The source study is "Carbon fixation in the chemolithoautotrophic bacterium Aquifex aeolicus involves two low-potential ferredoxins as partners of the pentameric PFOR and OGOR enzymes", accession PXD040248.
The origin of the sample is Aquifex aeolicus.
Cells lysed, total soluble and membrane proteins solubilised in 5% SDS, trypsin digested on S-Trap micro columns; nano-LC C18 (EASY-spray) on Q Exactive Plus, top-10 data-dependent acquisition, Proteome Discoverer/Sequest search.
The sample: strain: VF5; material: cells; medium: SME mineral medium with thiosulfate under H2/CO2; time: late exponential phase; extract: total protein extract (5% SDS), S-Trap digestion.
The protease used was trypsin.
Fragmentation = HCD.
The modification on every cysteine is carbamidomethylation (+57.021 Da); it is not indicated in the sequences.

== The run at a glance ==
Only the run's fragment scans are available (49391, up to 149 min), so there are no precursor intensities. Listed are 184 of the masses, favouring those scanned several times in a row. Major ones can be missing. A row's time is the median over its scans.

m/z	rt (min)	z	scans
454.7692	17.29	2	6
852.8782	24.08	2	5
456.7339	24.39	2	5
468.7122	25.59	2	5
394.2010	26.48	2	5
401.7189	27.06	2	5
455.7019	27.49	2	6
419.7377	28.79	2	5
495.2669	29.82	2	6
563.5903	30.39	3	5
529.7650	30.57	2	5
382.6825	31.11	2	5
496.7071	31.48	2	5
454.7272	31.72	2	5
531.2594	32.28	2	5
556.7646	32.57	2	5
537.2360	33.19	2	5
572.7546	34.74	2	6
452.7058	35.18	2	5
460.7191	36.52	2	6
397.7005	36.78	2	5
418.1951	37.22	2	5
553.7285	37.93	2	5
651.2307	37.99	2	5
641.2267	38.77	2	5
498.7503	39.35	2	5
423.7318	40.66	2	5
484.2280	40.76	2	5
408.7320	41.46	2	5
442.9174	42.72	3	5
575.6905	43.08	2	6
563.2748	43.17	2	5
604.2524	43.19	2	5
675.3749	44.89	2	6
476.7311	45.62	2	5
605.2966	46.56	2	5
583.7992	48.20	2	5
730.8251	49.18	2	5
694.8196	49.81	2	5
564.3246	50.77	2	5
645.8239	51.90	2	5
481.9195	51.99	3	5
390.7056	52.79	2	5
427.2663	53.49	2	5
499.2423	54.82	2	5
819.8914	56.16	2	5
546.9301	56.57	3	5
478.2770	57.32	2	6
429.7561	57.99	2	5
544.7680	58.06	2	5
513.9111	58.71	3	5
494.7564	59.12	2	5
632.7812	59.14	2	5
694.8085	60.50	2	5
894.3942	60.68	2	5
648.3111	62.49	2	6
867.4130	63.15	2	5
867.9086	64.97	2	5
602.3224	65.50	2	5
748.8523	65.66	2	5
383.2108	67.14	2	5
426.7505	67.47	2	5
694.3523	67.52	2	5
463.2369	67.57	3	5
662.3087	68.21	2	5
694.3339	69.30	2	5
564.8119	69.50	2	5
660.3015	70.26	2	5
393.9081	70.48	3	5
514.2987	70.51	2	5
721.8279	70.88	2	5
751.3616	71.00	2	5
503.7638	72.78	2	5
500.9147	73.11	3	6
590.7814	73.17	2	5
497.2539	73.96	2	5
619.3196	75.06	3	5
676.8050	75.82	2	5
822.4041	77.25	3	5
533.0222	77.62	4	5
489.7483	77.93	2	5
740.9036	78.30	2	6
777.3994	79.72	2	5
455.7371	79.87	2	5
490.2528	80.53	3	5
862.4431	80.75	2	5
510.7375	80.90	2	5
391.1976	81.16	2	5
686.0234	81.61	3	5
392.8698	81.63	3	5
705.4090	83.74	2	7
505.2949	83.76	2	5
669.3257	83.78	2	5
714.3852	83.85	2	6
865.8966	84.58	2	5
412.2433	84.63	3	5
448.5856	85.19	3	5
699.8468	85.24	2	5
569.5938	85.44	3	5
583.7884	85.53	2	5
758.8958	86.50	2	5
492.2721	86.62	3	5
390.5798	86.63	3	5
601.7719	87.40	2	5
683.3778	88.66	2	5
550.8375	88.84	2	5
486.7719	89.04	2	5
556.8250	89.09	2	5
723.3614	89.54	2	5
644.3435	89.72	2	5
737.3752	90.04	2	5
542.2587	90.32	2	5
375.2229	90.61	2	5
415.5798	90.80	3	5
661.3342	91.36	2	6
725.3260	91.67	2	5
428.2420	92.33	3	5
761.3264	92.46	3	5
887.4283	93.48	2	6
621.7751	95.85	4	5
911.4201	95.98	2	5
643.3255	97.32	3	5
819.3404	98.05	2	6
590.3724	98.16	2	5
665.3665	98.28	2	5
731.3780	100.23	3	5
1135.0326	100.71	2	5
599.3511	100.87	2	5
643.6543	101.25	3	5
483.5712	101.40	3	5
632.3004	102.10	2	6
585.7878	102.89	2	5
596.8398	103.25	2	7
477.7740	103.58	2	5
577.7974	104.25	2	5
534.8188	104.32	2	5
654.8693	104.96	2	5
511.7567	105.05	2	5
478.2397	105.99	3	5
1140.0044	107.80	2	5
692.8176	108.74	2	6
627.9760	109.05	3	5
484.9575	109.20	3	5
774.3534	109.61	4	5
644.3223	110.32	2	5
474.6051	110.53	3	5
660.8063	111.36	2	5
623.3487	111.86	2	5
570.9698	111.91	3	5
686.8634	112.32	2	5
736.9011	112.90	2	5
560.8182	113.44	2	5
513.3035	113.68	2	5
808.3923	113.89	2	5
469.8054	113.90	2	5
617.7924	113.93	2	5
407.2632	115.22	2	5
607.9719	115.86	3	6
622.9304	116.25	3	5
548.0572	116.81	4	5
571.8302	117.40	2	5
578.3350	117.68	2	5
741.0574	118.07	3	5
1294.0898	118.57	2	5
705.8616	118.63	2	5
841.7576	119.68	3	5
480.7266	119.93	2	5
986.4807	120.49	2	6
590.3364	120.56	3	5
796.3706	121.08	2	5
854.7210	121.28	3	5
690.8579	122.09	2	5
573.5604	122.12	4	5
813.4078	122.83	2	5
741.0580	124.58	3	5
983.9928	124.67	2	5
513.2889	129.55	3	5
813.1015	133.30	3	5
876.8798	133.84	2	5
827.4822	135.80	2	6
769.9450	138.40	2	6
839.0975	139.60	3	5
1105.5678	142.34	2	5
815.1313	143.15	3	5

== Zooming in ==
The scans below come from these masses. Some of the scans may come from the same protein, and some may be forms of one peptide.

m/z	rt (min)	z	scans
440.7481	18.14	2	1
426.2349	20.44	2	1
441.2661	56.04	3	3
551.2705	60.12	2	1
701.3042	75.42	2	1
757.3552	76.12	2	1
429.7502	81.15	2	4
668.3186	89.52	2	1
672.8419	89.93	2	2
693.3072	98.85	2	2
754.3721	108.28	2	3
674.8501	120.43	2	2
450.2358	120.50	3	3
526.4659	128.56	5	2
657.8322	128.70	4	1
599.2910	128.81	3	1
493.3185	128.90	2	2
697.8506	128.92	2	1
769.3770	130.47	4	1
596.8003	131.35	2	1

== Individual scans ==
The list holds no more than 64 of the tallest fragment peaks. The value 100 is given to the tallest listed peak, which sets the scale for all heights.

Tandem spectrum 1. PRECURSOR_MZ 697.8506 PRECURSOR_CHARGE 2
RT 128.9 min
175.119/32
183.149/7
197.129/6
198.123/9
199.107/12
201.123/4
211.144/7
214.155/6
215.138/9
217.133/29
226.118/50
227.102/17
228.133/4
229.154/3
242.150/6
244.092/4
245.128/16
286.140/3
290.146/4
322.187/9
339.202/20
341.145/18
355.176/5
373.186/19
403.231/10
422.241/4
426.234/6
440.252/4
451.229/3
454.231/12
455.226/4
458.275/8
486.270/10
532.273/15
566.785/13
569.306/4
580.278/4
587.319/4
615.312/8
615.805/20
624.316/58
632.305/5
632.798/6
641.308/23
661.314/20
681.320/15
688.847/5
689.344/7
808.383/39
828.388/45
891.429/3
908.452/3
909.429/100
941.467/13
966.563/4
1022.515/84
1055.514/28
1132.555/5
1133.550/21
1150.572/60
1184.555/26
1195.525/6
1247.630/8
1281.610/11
First choice: FPQLTFEEIDR - 99%
Source protein: Uncharacterized protein aq_1545 (aq_1545, O67499)
Fragment matches:
| m/z | ion |
|---|---|
| 175.12 | y1 |
| 290.15 | y2 |
| 403.23 | y3 |
| 532.27 | y4 |
| 661.31 | y5 |
| 808.38 | y6 |
| 909.43 | y7 |
| 1022.52 | y8 |
| 1150.57 | y9 |
| 1247.63 | y10 |
| 624.32 | y10++ |
| 245.13 | b2 |
| 373.19 | b3 |
| 486.27 | b4 |
| 587.32 | b5 |
| 1132.56 | y9-H2O |
| 1133.55 | y9-NH3 |
| 566.79 | y9-H2O++ |
| 615.31 | y10-H2O++ |
| 615.81 | y10-NH3++ |
| 355.18 | b3-H2O |
| 569.31 | b5-H2O |
| 217.13 | a2 |
| 458.28 | a4 |
| 688.85 | precursor-H2O++ |
| 689.34 | precursor-NH3++ |
| 197.13 | int. LT-H2O |
| 198.12 | int. PQ-CO |
| 214.16 | int. QL-CO |
| 215.14 | int. LT |
| 226.12 | int. PQ |
| 242.15 | int. QL |
| 339.20 | int. PQL |
| 440.25 | int. PQLT |

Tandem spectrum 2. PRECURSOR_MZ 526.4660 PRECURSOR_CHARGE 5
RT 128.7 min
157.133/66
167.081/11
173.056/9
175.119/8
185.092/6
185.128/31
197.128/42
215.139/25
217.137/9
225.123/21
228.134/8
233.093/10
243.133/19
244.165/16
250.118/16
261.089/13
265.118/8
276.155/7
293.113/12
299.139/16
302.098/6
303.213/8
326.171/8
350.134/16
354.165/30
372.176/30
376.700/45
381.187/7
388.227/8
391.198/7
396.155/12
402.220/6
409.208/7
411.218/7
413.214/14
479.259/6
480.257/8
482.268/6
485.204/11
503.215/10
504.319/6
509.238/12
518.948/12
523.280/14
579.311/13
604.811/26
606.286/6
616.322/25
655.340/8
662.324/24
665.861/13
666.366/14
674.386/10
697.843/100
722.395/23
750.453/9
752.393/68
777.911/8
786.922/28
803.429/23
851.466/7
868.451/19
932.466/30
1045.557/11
First choice: ELEMLNYYELVHDKVPEIHEK - 99%
Source protein: Uncharacterized protein aq_1545 (aq_1545, O67499)
Fragment matches:
| m/z | ion |
|---|---|
| 276.16 | y2 |
| 413.21 | y3 |
| 655.34 | y5 |
| 752.39 | y6 |
| 376.70 | y6++ |
| 851.47 | y7 |
| 616.32 | y10++ |
| 411.22 | y10+++ |
| 665.86 | y11++ |
| 722.40 | y12++ |
| 786.92 | y13++ |
| 868.45 | y14++ |
| 243.13 | b2 |
| 372.18 | b3 |
| 503.22 | b4 |
| 777.91 | y13-H2O++ |
| 225.12 | b2-H2O |
| 354.17 | b3-H2O |
| 485.20 | b4-H2O |
| 215.14 | a2 |
| 326.17 | int. VPE |
| 381.19 | int. HDK |
| 391.20 | int. LNY |
| 479.26 | int. ELVH |
| 480.26 | int. VHDK |
| 509.24 | int. EIHE |
| 606.29 | int. PEIHE |
| 666.37 | y11++ 13C |

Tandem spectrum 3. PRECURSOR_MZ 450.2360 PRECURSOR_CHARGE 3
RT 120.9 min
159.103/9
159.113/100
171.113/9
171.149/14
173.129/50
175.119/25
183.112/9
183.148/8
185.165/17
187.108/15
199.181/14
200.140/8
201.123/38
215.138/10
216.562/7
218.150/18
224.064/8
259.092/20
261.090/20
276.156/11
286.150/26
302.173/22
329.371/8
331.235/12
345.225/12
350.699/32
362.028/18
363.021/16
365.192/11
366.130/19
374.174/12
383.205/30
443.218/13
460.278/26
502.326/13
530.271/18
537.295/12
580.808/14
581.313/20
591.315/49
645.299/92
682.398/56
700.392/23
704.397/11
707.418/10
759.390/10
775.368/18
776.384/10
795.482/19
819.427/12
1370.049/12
First choice: REPFDIMELAK - 99%
Source protein: Uncharacterized protein aq_1545 (aq_1545, O67499)
Fragment matches:
| m/z | ion |
|---|---|
| 218.15 | y2 |
| 331.24 | y3 |
| 460.28 | y4 |
| 591.32 | y5 |
| 704.40 | y6 |
| 819.43 | y7 |
| 286.15 | b2 |
| 383.21 | b3 |
| 530.27 | b4 |
| 645.30 | b5 |
| 200.14 | y2-H2O |
| 201.12 | y2-NH3 |
| 365.19 | b3-H2O |
| 374.17 | int. IME |

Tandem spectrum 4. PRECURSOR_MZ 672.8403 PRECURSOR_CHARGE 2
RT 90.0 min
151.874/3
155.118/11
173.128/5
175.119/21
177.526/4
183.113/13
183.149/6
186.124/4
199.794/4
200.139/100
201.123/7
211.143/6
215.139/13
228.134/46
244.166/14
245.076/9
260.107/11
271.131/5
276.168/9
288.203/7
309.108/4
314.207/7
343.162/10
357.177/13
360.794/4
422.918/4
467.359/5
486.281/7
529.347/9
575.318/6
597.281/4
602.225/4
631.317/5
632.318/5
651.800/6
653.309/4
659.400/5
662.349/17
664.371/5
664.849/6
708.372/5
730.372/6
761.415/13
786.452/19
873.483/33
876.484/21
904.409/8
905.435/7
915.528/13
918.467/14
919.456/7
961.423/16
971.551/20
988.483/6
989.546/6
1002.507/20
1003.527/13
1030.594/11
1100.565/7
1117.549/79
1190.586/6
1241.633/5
First choice: NIDESGAEQILR - 99%
Source protein: Uncharacterized protein aq_1545 (aq_1545, O67499)
Fragment matches:
| m/z | ion |
|---|---|
| 175.12 | y1 |
| 288.20 | y2 |
| 529.35 | y4 |
| 786.45 | y7 |
| 873.48 | y8 |
| 1117.55 | y10 |
| 228.13 | b2 |
| 343.16 | b3 |
| 200.14 | a2 |
| 245.08 | int. DE |

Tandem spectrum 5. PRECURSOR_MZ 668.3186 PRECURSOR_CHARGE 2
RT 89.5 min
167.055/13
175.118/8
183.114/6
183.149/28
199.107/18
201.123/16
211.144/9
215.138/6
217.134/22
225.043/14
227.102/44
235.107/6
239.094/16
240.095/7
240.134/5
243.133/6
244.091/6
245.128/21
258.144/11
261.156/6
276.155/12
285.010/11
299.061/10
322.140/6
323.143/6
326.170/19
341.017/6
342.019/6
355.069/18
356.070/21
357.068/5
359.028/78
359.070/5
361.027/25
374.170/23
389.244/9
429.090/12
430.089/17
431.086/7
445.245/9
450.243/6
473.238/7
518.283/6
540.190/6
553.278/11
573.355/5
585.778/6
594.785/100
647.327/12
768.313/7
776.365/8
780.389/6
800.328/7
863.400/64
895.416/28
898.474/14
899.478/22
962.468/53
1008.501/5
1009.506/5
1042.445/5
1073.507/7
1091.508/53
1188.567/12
First choice: FPEVSEEEIEK - 99%
Source protein: Uncharacterized protein aq_1545 (aq_1545, O67499)
Fragment matches:
| m/z | ion |
|---|---|
| 276.16 | y2 |
| 389.24 | y3 |
| 518.28 | y4 |
| 647.33 | y5 |
| 776.37 | y6 |
| 863.40 | y7 |
| 962.47 | y8 |
| 1091.51 | y9 |
| 1188.57 | y10 |
| 594.79 | y10++ |
| 245.13 | b2 |
| 374.17 | b3 |
| 473.24 | b4 |
| 258.14 | y2-H2O |
| 1073.51 | y9-H2O |
| 585.78 | y10-H2O++ |
| 217.13 | a2 |
| 445.25 | a4 |
| 199.11 | int. PE-CO |
| 215.14 | int. EI-CO |
| 227.10 | int. PE |
| 243.13 | int. EI |
| 326.17 | int. PEV |

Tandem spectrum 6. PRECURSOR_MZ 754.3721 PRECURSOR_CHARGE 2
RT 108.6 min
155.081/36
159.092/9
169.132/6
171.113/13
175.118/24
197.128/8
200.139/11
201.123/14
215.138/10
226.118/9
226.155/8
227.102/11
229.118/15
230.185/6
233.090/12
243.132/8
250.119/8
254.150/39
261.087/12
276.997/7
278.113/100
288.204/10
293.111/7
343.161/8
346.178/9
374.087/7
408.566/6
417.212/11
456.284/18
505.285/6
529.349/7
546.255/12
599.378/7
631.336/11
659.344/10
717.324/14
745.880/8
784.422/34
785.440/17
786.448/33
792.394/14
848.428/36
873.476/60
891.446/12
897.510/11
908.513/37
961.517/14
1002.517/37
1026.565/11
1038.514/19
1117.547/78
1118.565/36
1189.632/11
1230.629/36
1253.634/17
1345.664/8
Against scan 4, the neutral mass is about 163.06 Da heavier. The peaks in common include scan 4's y1, y2, y4, y7, y8 and y10.
First choice: YNIDESGAEQILR - 99%
Source protein: Uncharacterized protein aq_1545 (aq_1545, O67499)
Fragment matches:
| m/z | ion |
|---|---|
| 175.12 | y1 |
| 288.20 | y2 |
| 529.35 | y4 |
| 786.45 | y7 |
| 873.48 | y8 |
| 1002.52 | y9 |
| 1117.55 | y10 |
| 1230.63 | y11 |
| 278.11 | b2 |
| 261.09 | b2-NH3 |
| 250.12 | a2 |
| 343.16 | int. NID |

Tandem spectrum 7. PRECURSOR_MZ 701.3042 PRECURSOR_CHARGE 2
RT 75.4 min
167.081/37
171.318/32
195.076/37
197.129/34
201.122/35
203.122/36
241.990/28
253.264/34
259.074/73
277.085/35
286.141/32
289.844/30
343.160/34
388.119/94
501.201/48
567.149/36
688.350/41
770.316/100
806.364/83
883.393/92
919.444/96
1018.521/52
First choice: EM[Oxidation]ELLNDYCAK - 90%
Source protein: Uncharacterized protein aq_1545 (aq_1545, O67499)
Fragment matches:
| m/z | ion |
|---|---|
| 770.32 | y6 |
| 883.39 | y7 |
| 277.09 | b2 |
| 201.12 | y2-NH3 |
| 259.07 | b2-H2O |
| 388.12 | b3-H2O |
| 501.20 | b4-H2O |
| 343.16 | int. LND |

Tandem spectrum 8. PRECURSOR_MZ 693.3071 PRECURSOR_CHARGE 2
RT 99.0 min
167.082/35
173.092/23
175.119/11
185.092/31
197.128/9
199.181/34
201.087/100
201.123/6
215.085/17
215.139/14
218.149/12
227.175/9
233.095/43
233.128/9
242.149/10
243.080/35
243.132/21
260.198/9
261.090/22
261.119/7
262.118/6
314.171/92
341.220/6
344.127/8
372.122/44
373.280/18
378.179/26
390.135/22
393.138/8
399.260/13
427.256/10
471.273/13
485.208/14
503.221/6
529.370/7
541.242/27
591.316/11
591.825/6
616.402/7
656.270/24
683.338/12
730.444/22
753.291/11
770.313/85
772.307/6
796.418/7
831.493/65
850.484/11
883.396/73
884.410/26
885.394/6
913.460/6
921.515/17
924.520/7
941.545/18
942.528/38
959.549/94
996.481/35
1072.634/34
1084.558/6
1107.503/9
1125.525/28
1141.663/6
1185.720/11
Compared with scan 7, the neutral mass is about 15.99 Da lighter. Recurring here: scan 7's y6 and y7. Shifted by that mass: scan 7's b2 to 261.09.
First choice: EMELLNDYCAK - 99%
Source protein: Uncharacterized protein aq_1545 (aq_1545, O67499)
Fragment matches:
| m/z | ion |
|---|---|
| 218.15 | y2 |
| 378.18 | y3 |
| 541.24 | y4 |
| 656.27 | y5 |
| 770.31 | y6 |
| 883.40 | y7 |
| 996.48 | y8 |
| 1125.53 | y9 |
| 261.09 | b2 |
| 390.14 | b3 |
| 503.22 | b4 |
| 201.12 | y2-NH3 |
| 753.29 | y6-NH3 |
| 1107.50 | y9-H2O |
| 243.08 | b2-H2O |
| 372.12 | b3-H2O |
| 485.21 | b4-H2O |
| 233.10 | a2 |
| 341.22 | int. LLN |
| 393.14 | int. NDY |
Looks chimeric with: AELIQTNSGVLIK/2 at m/z 693.40, with b2 201.09, y2 260.20, b3 314.17, y3 373.28, b4 427.26, y5 529.37, y6 616.40, y7 730.44, y8 831.49, y9 959.55, y10 1072.63, y11 1185.72

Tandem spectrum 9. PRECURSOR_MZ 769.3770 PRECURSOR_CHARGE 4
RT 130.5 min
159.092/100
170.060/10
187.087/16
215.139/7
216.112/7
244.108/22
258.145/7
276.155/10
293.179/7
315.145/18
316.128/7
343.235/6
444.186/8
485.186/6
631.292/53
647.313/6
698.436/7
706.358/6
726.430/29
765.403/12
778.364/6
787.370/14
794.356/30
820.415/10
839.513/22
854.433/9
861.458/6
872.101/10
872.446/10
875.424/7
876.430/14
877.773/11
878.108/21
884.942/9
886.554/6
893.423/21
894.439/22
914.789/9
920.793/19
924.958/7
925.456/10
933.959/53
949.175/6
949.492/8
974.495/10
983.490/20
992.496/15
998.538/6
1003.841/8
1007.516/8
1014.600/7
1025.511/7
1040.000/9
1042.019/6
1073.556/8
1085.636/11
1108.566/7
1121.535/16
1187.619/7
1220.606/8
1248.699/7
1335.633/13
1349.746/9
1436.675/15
First choice: AGWEATGWHIVPPVHTDVEVVYPEEEK - 99%
Source protein: Uncharacterized protein aq_1545 (aq_1545, O67499)
Fragment matches:
| m/z | ion |
|---|---|
| 276.16 | y2 |
| 631.29 | y5 |
| 794.36 | y6 |
| 893.42 | y7 |
| 992.50 | y8 |
| 1121.54 | y9 |
| 1220.61 | y10 |
| 1335.63 | y11 |
| 1436.68 | y12 |
| 787.37 | y13++ |
| 933.96 | y16++ |
| 983.49 | y17++ |
| 1108.57 | y19++ |
| 820.42 | y21+++ |
| 877.77 | y23+++ |
| 920.79 | y24+++ |
| 315.15 | b3 |
| 444.19 | b4 |
| 258.15 | y2-H2O |
| 875.42 | y7-H2O |
| 778.36 | y13-H2O++ |
| 876.43 | y15-H2O++ |
| 924.96 | y16-H2O++ |
| 925.46 | y16-NH3++ |
| 216.11 | int. GW-CO |
| 244.11 | int. GW |
| 316.13 | int. WE |
| 485.19 | int. PEEE |
| 647.31 | int. PPVHTD |
| 159.09 | imm. W |
| 878.11 | y23+++ 13C |

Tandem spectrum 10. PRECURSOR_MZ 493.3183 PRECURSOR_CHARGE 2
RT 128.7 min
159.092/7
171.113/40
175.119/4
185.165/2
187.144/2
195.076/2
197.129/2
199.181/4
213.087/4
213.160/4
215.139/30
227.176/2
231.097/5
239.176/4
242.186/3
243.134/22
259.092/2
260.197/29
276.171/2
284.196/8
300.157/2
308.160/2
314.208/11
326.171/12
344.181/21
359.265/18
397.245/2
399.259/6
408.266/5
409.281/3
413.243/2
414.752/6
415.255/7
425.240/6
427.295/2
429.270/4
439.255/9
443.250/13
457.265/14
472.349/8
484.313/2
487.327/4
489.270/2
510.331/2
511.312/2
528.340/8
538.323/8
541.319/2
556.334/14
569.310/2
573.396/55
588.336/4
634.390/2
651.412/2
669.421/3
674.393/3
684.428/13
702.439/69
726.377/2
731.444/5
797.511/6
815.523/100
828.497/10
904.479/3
First choice: GILETLVLK - 99%
Source protein: Uncharacterized protein aq_1545 (aq_1545, O67499)
Fragment matches:
| m/z | ion |
|---|---|
| 260.20 | y2 |
| 359.27 | y3 |
| 472.35 | y4 |
| 573.40 | y5 |
| 702.44 | y6 |
| 815.52 | y7 |
| 408.27 | y7++ |
| 171.11 | b2 |
| 284.20 | b3 |
| 413.24 | b4 |
| 242.19 | y2-H2O |
| 684.43 | y6-H2O |
| 797.51 | y7-H2O |
| 399.26 | y7-H2O++ |
| 484.31 | precursor-H2O++ |
| 185.17 | int. LV-CO |
| 187.14 | int. TL-CO |
| 197.13 | int. TL-H2O |
| 199.18 | int. IL-CO |
| 213.09 | int. ET-H2O |
| 213.16 | int. LV |
| 215.14 | int. TL |
| 227.18 | int. IL |
| 231.10 | int. ET |
| 243.13 | int. LE |
| 314.21 | int. TLV |
| 326.17 | int. LET-H2O |
| 344.18 | int. LET |
| 427.30 | int. TLVL |
| 443.25 | int. ETLV |
| 457.27 | int. ILET |

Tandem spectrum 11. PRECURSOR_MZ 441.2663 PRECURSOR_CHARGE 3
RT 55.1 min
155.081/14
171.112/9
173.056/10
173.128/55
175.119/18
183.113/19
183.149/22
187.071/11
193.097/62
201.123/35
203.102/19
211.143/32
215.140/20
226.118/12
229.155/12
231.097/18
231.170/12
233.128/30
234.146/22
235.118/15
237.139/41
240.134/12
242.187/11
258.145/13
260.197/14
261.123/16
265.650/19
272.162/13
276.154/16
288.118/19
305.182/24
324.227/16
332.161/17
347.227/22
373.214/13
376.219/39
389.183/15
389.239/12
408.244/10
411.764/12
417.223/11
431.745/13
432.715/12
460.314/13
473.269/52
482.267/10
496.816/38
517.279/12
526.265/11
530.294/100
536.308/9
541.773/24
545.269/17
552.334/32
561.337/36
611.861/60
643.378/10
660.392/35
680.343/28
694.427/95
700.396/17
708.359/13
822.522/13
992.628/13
First choice: VTEGLKPHISIK - 99%
Source protein: Large ribosomal subunit protein bL34 (rpmH, O66563)
Fragment matches:
| m/z | ion |
|---|---|
| 260.20 | y2 |
| 347.23 | y3 |
| 460.31 | y4 |
| 694.43 | y6 |
| 822.52 | y7 |
| 411.76 | y7++ |
| 992.63 | y9 |
| 496.82 | y9++ |
| 561.34 | y10++ |
| 611.86 | y11++ |
| 408.24 | y11+++ |
| 201.12 | b2 |
| 431.75 | b8++ |
| 242.19 | y2-H2O |
| 552.33 | y10-H2O++ |
| 183.11 | b2-H2O |
| 482.27 | b5-H2O |
| 173.13 | a2 |
| 288.12 | int. TEG |

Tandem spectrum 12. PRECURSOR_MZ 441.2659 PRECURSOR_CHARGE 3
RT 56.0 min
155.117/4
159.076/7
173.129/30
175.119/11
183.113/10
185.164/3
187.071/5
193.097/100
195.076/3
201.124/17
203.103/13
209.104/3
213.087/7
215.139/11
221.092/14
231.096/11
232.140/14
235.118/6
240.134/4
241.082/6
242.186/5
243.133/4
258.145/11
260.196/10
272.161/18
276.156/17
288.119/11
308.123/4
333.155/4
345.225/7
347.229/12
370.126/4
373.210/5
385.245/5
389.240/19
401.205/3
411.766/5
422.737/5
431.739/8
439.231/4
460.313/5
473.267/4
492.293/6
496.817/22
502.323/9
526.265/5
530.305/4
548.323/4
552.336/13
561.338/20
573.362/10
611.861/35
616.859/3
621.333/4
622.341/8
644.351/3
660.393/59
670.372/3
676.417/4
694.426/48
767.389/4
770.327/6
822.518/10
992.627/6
The same precursor as scan 11. Recurring here: that scan's y4, y6, y7, y7++, y9, y9++, y10++ and y11++.
First choice: VTEGLKPHISIK - 99%
Source protein: Large ribosomal subunit protein bL34 (rpmH, O66563)
Fragment matches:
| m/z | ion |
|---|---|
| 260.20 | y2 |
| 347.23 | y3 |
| 460.31 | y4 |
| 694.43 | y6 |
| 822.52 | y7 |
| 411.77 | y7++ |
| 992.63 | y9 |
| 496.82 | y9++ |
| 561.34 | y10++ |
| 611.86 | y11++ |
| 201.12 | b2 |
| 431.74 | b8++ |
| 242.19 | y2-H2O |
| 676.42 | y6-H2O |
| 552.34 | y10-H2O++ |
| 183.11 | b2-H2O |
| 422.74 | b8-H2O++ |
| 173.13 | a2 |
| 288.12 | int. TEG |
| 401.21 | int. TEGL |
| 548.32 | int. PHISI |

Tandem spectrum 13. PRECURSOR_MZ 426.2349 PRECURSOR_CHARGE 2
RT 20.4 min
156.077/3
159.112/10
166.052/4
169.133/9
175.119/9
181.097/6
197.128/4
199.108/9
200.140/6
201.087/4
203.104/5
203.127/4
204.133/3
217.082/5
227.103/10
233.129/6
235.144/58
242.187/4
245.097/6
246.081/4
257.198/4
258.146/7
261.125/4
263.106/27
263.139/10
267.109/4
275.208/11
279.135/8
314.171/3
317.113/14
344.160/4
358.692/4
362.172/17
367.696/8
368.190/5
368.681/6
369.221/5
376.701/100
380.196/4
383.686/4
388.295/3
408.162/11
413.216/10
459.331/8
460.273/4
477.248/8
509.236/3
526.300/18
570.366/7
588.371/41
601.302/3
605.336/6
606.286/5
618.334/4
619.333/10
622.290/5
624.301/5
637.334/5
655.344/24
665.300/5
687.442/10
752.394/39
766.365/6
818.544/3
Compared with scan 2, the neutral mass is about 1776.84 Da lighter. The peaks in common include that scan's y3, y5, y6 and y6++.
First choice: VPEIHEK - 90%
Source protein: Uncharacterized protein aq_1545 (aq_1545, O67499)
Fragment matches:
| m/z | ion |
|---|---|
| 413.22 | y3 |
| 526.30 | y4 |
| 655.34 | y5 |
| 752.39 | y6 |
| 376.70 | y6++ |
| 197.13 | b2 |
| 258.15 | y2-H2O |
| 637.33 | y5-H2O |
| 367.70 | y6-H2O++ |
| 368.19 | y6-NH3++ |
| 169.13 | a2 |
| 380.20 | int. EIH |
| 477.25 | int. PEIH |
| 509.24 | int. EIHE |
| 606.29 | int. PEIHE |

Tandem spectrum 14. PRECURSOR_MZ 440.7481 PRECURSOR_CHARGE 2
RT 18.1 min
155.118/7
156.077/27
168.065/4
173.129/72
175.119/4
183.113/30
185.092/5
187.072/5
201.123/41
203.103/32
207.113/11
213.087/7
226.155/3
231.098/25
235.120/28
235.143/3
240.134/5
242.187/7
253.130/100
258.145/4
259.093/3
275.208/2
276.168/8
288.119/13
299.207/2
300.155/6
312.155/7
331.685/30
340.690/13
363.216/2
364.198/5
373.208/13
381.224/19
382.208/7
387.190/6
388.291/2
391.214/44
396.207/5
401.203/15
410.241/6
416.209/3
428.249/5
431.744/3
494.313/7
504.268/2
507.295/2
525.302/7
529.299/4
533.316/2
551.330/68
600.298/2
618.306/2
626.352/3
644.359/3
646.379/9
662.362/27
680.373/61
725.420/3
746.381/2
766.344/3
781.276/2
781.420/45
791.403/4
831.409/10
Relative to scan 12, the neutral mass is about 441.29 Da lighter. The peaks in common include scan 12's b2. Moved by the same mass, divided by the ion's charge: that scan's y6 to 253.13 (y2 here), y7 to 381.22 (y3 here), y9 to 551.33 (y5 here), y9++ to 276.17 (y5++ here), y10++ to 340.69 (y6++ here).
First choice: VTEGLKPH - 99%
Source protein: Large ribosomal subunit protein bL34 (rpmH, O66563)
Fragment matches:
| m/z | ion |
|---|---|
| 156.08 | y1 |
| 253.13 | y2 |
| 381.22 | y3 |
| 494.31 | y4 |
| 551.33 | y5 |
| 276.17 | y5++ |
| 680.37 | y6 |
| 340.69 | y6++ |
| 781.42 | y7 |
| 391.21 | y7++ |
| 201.12 | b2 |
| 387.19 | b4 |
| 725.42 | b7 |
| 363.22 | b7++ |
| 235.12 | y2-H2O |
| 364.20 | y3-NH3 |
| 662.36 | y6-H2O |
| 331.69 | y6-H2O++ |
| 382.21 | y7-H2O++ |
| 183.11 | b2-H2O |
| 312.16 | b3-H2O |
| 173.13 | a2 |
| 431.74 | precursor-H2O++ |
| 187.07 | int. EG |
| 203.10 | int. TE-CO |
| 213.09 | int. TE-H2O |
| 226.16 | int. KP |
| 231.10 | int. TE |
| 242.19 | int. LK |
| 288.12 | int. TEG |
| 299.21 | int. GLK |
| 300.16 | int. EGL |
| 401.20 | int. TEGL |
| 428.25 | int. EGLK |

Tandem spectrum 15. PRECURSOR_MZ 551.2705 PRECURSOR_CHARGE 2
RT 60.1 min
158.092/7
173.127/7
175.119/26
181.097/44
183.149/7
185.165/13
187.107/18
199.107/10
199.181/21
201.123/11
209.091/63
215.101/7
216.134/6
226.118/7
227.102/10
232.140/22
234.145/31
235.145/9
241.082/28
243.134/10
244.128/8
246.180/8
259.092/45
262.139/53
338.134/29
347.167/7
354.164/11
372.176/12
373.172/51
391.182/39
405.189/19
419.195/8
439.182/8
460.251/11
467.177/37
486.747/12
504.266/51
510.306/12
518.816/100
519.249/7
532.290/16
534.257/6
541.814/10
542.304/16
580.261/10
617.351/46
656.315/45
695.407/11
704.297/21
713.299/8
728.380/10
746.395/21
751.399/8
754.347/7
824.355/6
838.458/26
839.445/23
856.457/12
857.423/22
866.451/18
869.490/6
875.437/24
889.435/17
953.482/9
First choice: EPEELIEDK - 99%
Source protein: Uncharacterized protein aq_1545 (aq_1545, O67499)
Fragment matches:
| m/z | ion |
|---|---|
| 262.14 | y2 |
| 391.18 | y3 |
| 504.27 | y4 |
| 617.35 | y5 |
| 746.40 | y6 |
| 875.44 | y7 |
| 486.75 | y8++ |
| 227.10 | b2 |
| 244.13 | y2-H2O |
| 373.17 | y3-H2O |
| 728.38 | y6-H2O |
| 857.42 | y7-H2O |
| 209.09 | b2-H2O |
| 338.13 | b3-H2O |
| 467.18 | b4-H2O |
| 580.26 | b5-H2O |
| 199.11 | a2 |
| 354.16 | int. EEL-H2O |
| 372.18 | int. EEL |

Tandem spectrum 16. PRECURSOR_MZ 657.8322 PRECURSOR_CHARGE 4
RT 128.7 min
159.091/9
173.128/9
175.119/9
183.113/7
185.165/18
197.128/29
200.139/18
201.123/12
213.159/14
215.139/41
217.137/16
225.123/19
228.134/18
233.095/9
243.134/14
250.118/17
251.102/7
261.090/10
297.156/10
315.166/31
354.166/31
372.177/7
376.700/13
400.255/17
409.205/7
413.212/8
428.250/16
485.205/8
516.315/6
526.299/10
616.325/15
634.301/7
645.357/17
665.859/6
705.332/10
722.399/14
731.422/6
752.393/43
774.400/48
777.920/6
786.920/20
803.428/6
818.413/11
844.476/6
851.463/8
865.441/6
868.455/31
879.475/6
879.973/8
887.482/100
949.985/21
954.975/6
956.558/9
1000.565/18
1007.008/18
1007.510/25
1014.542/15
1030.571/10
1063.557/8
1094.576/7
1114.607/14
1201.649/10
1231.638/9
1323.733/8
The same neutral mass as scan 2, in a different charge state and at about the same time. Shared peaks include that scan's y6, y6++, y7, y10++, y11++, y12++, y13++ and y14++.
First choice: ELEMLNYYELVHDKVPEIHEK - 99%
Source protein: Uncharacterized protein aq_1545 (aq_1545, O67499)
Fragment matches:
| m/z | ion |
|---|---|
| 413.21 | y3 |
| 526.30 | y4 |
| 752.39 | y6 |
| 376.70 | y6++ |
| 851.46 | y7 |
| 1094.58 | y9 |
| 1231.64 | y10 |
| 616.33 | y10++ |
| 665.86 | y11++ |
| 722.40 | y12++ |
| 786.92 | y13++ |
| 868.46 | y14++ |
| 949.99 | y15++ |
| 1007.01 | y16++ |
| 1063.56 | y17++ |
| 243.13 | b2 |
| 372.18 | b3 |
| 777.92 | y13-H2O++ |
| 225.12 | b2-H2O |
| 354.17 | b3-H2O |
| 485.21 | b4-H2O |
| 215.14 | a2 |
| 1007.51 | y16++ 13C |

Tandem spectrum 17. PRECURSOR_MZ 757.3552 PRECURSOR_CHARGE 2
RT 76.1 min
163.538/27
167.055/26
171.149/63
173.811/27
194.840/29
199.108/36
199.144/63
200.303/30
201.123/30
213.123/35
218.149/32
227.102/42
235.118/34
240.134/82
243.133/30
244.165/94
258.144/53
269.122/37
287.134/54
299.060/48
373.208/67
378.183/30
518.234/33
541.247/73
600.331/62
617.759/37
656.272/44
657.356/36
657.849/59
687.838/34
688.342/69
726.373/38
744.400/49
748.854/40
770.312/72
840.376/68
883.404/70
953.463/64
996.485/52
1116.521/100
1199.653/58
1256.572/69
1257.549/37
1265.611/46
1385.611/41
Relative to scan 8, the neutral mass is about 128.10 Da heavier. Recurring here: scan 8's y2, y3, y4, y5, y6, y7 and y8. Moved by the same mass: that scan's b3 to 518.23 (b4 here).
First choice: KEMELLNDYCAK - 99%
Source protein: Uncharacterized protein aq_1545 (aq_1545, O67499)
Fragment matches:
| m/z | ion |
|---|---|
| 218.15 | y2 |
| 378.18 | y3 |
| 541.25 | y4 |
| 656.27 | y5 |
| 770.31 | y6 |
| 883.40 | y7 |
| 996.49 | y8 |
| 1256.57 | y10 |
| 1385.61 | y11 |
| 258.14 | b2 |
| 518.23 | b4 |
| 744.40 | b6 |
| 201.12 | y2-NH3 |
| 240.13 | b2-H2O |
| 748.85 | precursor-NH3++ |

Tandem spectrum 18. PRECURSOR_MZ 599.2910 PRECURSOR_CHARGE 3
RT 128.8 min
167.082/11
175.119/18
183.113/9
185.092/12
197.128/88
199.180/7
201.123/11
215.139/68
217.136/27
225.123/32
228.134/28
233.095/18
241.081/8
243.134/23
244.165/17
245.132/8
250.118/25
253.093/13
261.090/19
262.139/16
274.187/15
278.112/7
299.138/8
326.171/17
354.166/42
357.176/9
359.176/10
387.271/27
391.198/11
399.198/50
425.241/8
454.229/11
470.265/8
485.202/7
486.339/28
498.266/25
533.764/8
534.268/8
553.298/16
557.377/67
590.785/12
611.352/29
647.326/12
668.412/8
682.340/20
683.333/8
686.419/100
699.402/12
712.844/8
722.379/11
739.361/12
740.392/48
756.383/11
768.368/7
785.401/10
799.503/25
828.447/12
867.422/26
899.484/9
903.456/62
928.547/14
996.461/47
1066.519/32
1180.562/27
Against scan 16, this peptide measures about 832.45 Da lighter. Shared peaks include that scan's b2. Moved by the same mass, divided by the ion's charge: scan 16's y10 to 399.20 (y3 here), y15++ to 533.76 (y8++ here), y16++ to 590.79 (y9++ here), y17++ to 647.33 (y10++ here).
First choice: ELEMLNYYELVHDK - 99%
Source protein: Uncharacterized protein aq_1545 (aq_1545, O67499)
Fragment matches:
| m/z | ion |
|---|---|
| 262.14 | y2 |
| 399.20 | y3 |
| 498.27 | y4 |
| 611.35 | y5 |
| 740.39 | y6 |
| 903.46 | y7 |
| 1066.52 | y8 |
| 533.76 | y8++ |
| 1180.56 | y9 |
| 590.79 | y9++ |
| 647.33 | y10++ |
| 712.84 | y11++ |
| 243.13 | b2 |
| 722.38 | y6-H2O |
| 768.37 | y12-H2O++ |
| 225.12 | b2-H2O |
| 354.17 | b3-H2O |
| 485.20 | b4-H2O |
| 215.14 | a2 |
| 359.18 | int. MLN |
| 391.20 | int. LNY |
| 534.27 | y8++ 13C |
Looks chimeric with: IINELSDIAEVEVQPK/3 at m/z 599.66, with y2 244.17, y6 699.40, b7 785.40, y7 828.45, y8 899.48

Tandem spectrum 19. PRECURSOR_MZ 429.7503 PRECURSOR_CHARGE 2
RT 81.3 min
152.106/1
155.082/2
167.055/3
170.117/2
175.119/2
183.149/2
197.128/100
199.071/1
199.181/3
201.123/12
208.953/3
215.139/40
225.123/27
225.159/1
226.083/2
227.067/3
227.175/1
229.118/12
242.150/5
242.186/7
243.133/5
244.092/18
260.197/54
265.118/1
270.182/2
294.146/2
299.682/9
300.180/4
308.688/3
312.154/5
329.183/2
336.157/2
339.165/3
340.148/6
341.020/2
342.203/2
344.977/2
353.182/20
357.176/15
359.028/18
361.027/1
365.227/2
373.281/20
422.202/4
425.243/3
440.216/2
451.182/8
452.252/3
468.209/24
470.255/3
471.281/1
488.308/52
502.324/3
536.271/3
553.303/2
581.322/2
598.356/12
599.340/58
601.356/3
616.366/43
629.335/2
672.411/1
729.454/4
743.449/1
First choice: ELQDILK - 85%
Source protein: 3-isopropylmalate dehydratase small subunit (leuD, O67399)
Fragment matches:
| m/z | ion |
|---|---|
| 260.20 | y2 |
| 373.28 | y3 |
| 488.31 | y4 |
| 616.37 | y5 |
| 308.69 | y5++ |
| 729.45 | y6 |
| 365.23 | y6++ |
| 243.13 | b2 |
| 242.19 | y2-H2O |
| 471.28 | y4-NH3 |
| 598.36 | y5-H2O |
| 599.34 | y5-NH3 |
| 299.68 | y5-H2O++ |
| 225.12 | b2-H2O |
| 353.18 | b3-H2O |
| 468.21 | b4-H2O |
| 215.14 | a2 |
| 199.18 | int. IL-CO |
| 201.12 | int. DI-CO |
| 227.18 | int. IL |
| 229.12 | int. DI |
| 242.15 | int. LQ |
| 244.09 | int. QD |
| 342.20 | int. DIL |
| 357.18 | int. LQD |

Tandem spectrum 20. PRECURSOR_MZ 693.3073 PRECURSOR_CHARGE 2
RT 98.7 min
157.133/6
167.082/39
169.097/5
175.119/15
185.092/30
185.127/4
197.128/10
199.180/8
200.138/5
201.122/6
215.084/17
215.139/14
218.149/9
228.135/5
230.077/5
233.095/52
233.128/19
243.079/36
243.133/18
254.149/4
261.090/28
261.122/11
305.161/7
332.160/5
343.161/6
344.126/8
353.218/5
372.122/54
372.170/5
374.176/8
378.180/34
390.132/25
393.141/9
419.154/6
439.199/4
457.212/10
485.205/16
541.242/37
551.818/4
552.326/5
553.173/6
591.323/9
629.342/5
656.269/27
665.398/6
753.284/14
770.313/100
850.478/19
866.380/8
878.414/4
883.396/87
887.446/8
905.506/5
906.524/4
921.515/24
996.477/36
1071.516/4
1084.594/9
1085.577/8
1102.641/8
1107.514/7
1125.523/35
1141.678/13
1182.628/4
Same precursor as scan 8 and at about the same time. The peaks in common include that scan's y2, y3, y4, y5, y6, y7, y8 and y9.
First choice: EMELLNDYCAK - 99%
Source protein: Uncharacterized protein aq_1545 (aq_1545, O67499)
Fragment matches:
| m/z | ion |
|---|---|
| 218.15 | y2 |
| 378.18 | y3 |
| 541.24 | y4 |
| 656.27 | y5 |
| 770.31 | y6 |
| 883.40 | y7 |
| 996.48 | y8 |
| 1125.52 | y9 |
| 261.09 | b2 |
| 390.13 | b3 |
| 200.14 | y2-H2O |
| 201.12 | y2-NH3 |
| 753.28 | y6-NH3 |
| 1107.51 | y9-H2O |
| 243.08 | b2-H2O |
| 372.12 | b3-H2O |
| 485.21 | b4-H2O |
| 233.10 | a2 |
| 215.14 | int. EL-CO |
| 228.14 | int. LN |
| 230.08 | int. ND |
| 243.13 | int. EL |
| 343.16 | int. LND |
| 374.18 | int. MEL |
| 393.14 | int. NDY |
| 553.17 | int. NDYC |

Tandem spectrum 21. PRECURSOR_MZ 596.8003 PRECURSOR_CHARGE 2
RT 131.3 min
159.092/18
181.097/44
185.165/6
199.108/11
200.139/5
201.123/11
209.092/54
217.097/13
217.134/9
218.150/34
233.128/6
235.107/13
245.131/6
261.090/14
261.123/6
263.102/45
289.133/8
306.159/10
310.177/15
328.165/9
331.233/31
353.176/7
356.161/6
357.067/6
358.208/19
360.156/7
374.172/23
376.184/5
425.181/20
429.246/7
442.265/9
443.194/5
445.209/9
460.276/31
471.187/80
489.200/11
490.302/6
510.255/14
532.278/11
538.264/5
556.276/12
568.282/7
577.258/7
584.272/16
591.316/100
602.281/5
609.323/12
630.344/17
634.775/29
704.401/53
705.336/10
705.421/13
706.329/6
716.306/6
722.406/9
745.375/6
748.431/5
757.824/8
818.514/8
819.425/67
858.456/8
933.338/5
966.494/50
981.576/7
Relative to scan 3, this peptide measures about 156.10 Da lighter. Shared peaks include that scan's y2, y3, y4, y5, y6 and y7. Shifted by that mass: scan 3's b4 to 374.17 (b3 here), b5 to 489.20 (b4 here).
First choice: EPFDIMELAK - 99%
Source protein: Uncharacterized protein aq_1545 (aq_1545, O67499)
Fragment matches:
| m/z | ion |
|---|---|
| 218.15 | y2 |
| 331.23 | y3 |
| 460.28 | y4 |
| 591.32 | y5 |
| 704.40 | y6 |
| 819.43 | y7 |
| 966.49 | y8 |
| 532.28 | y9++ |
| 374.17 | b3 |
| 489.20 | b4 |
| 602.28 | b5 |
| 200.14 | y2-H2O |
| 201.12 | y2-NH3 |
| 442.27 | y4-H2O |
| 209.09 | b2-H2O |
| 356.16 | b3-H2O |
| 471.19 | b4-H2O |
| 584.27 | b5-H2O |
| 199.11 | a2 |
| 235.11 | int. FD-CO |
| 245.13 | int. IM |
| 261.09 | int. ME |
| 263.10 | int. FD |
| 360.16 | int. PFD |
| 376.18 | int. FDI |
| 445.21 | int. MELA |
Looks chimeric with: RNPEAHWFDDYTELVAEYK/4 at m/z 596.53, with y2 310.18, y4 510.26, b5 568.28, y5 609.32, y6 722.41

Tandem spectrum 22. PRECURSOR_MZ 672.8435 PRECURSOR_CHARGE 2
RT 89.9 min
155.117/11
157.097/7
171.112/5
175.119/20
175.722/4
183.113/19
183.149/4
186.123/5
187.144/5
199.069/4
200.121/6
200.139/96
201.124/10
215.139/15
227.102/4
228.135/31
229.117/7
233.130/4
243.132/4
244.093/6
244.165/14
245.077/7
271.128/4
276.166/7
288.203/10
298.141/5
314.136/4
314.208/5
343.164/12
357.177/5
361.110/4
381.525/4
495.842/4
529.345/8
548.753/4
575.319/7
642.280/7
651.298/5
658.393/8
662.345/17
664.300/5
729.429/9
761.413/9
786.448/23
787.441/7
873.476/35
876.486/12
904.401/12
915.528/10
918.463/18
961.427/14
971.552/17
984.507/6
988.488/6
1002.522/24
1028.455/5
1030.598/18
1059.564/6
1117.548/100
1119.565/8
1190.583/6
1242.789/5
The same precursor as scan 4 and at about the same time. Shared peaks include scan 4's b2, b3, y1, y2, y4, y7, y8 and y10.
First choice: NIDESGAEQILR - 99%
Source protein: Uncharacterized protein aq_1545 (aq_1545, O67499)
Fragment matches:
| m/z | ion |
|---|---|
| 175.12 | y1 |
| 288.20 | y2 |
| 529.35 | y4 |
| 658.39 | y5 |
| 729.43 | y6 |
| 786.45 | y7 |
| 873.48 | y8 |
| 1002.52 | y9 |
| 1117.55 | y10 |
| 228.14 | b2 |
| 343.16 | b3 |
| 984.51 | y9-H2O |
| 200.14 | a2 |
| 201.12 | int. ID-CO |
| 229.12 | int. ID |
| 245.08 | int. DE |

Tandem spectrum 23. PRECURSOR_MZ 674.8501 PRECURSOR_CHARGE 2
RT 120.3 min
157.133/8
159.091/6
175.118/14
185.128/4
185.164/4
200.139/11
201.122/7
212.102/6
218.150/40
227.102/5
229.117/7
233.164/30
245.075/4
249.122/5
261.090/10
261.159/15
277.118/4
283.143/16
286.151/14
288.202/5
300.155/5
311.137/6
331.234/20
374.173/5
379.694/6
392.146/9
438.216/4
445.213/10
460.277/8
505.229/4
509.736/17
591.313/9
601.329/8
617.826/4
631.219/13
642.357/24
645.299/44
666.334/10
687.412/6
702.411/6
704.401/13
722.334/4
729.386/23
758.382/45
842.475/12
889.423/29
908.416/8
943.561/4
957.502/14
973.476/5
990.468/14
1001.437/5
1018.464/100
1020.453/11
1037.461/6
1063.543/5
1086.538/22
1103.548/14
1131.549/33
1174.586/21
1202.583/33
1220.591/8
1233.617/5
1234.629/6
Same neutral mass as scan 3, in a different charge state. Shared peaks include that scan's b2, b5, y2, y3, y4, y5 and y6.
First choice: REPFDIMELAK - 99%
Source protein: Uncharacterized protein aq_1545 (aq_1545, O67499)
Fragment matches:
| m/z | ion |
|---|---|
| 218.15 | y2 |
| 331.23 | y3 |
| 460.28 | y4 |
| 591.31 | y5 |
| 704.40 | y6 |
| 1063.54 | y9 |
| 286.15 | b2 |
| 645.30 | b5 |
| 758.38 | b6 |
| 379.69 | b6++ |
| 889.42 | b7 |
| 445.21 | b7++ |
| 1018.46 | b8 |
| 509.74 | b8++ |
| 1131.55 | b9 |
| 1202.58 | b10 |
| 200.14 | y2-H2O |
| 201.12 | y2-NH3 |
| 1174.59 | y10-H2O |
| 1001.44 | b8-NH3 |
| 990.47 | a8 |
| 1103.55 | a9 |
| 666.33 | precursor-NH3++ |
| 157.13 | int. LA-CO |
| 185.13 | int. LA |
| 227.10 | int. EP |
| 229.12 | int. DI |
| 261.09 | int. ME |
| 374.17 | int. EPF |

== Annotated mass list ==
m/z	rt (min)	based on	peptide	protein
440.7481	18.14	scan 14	VTEGLKPH	rpmH
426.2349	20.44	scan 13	VPEIHEK	aq_1545
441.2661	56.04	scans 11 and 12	VTEGLKPHISIK	rpmH
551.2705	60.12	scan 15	EPEELIEDK	aq_1545
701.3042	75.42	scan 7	EM[Oxidation]ELLNDYCAK	aq_1545
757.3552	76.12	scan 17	KEMELLNDYCAK	aq_1545
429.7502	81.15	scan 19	ELQDILK	leuD
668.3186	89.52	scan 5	FPEVSEEEIEK	aq_1545
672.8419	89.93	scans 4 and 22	NIDESGAEQILR	aq_1545
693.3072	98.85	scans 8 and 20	EMELLNDYCAK	aq_1545
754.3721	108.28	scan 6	YNIDESGAEQILR	aq_1545
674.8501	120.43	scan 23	REPFDIMELAK	aq_1545
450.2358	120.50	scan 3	REPFDIMELAK	aq_1545
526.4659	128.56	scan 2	ELEMLNYYELVHDKVPEIHEK	aq_1545
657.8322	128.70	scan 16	ELEMLNYYELVHDKVPEIHEK	aq_1545
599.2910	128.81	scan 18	ELEMLNYYELVHDK	aq_1545
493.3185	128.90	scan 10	GILETLVLK	aq_1545
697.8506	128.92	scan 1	FPQLTFEEIDR	aq_1545
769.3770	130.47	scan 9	AGWEATGWHIVPPVHTDVEVVYPEEEK	aq_1545
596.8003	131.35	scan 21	EPFDIMELAK	aq_1545

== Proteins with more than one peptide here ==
- Scans 1, 2, 3, 4, 5, 6, 7, 8, 9, 10, 13, 15, 16, 17, 18, 20, 21, 22 and 23: 14 peptides of Uncharacterized protein aq_1545 (aq_1545, O67499). These scans cover residues 5-13, 31-42, 131-141, 159-167, 256-268, 270-296, 306-316, 325-345 and 420-430 of its 477 residues.
- Scans 11, 12 and 14: 2 peptides of Large ribosomal subunit protein bL34 (rpmH, O66563). These scans cover residues 2-13 of its 47 residues.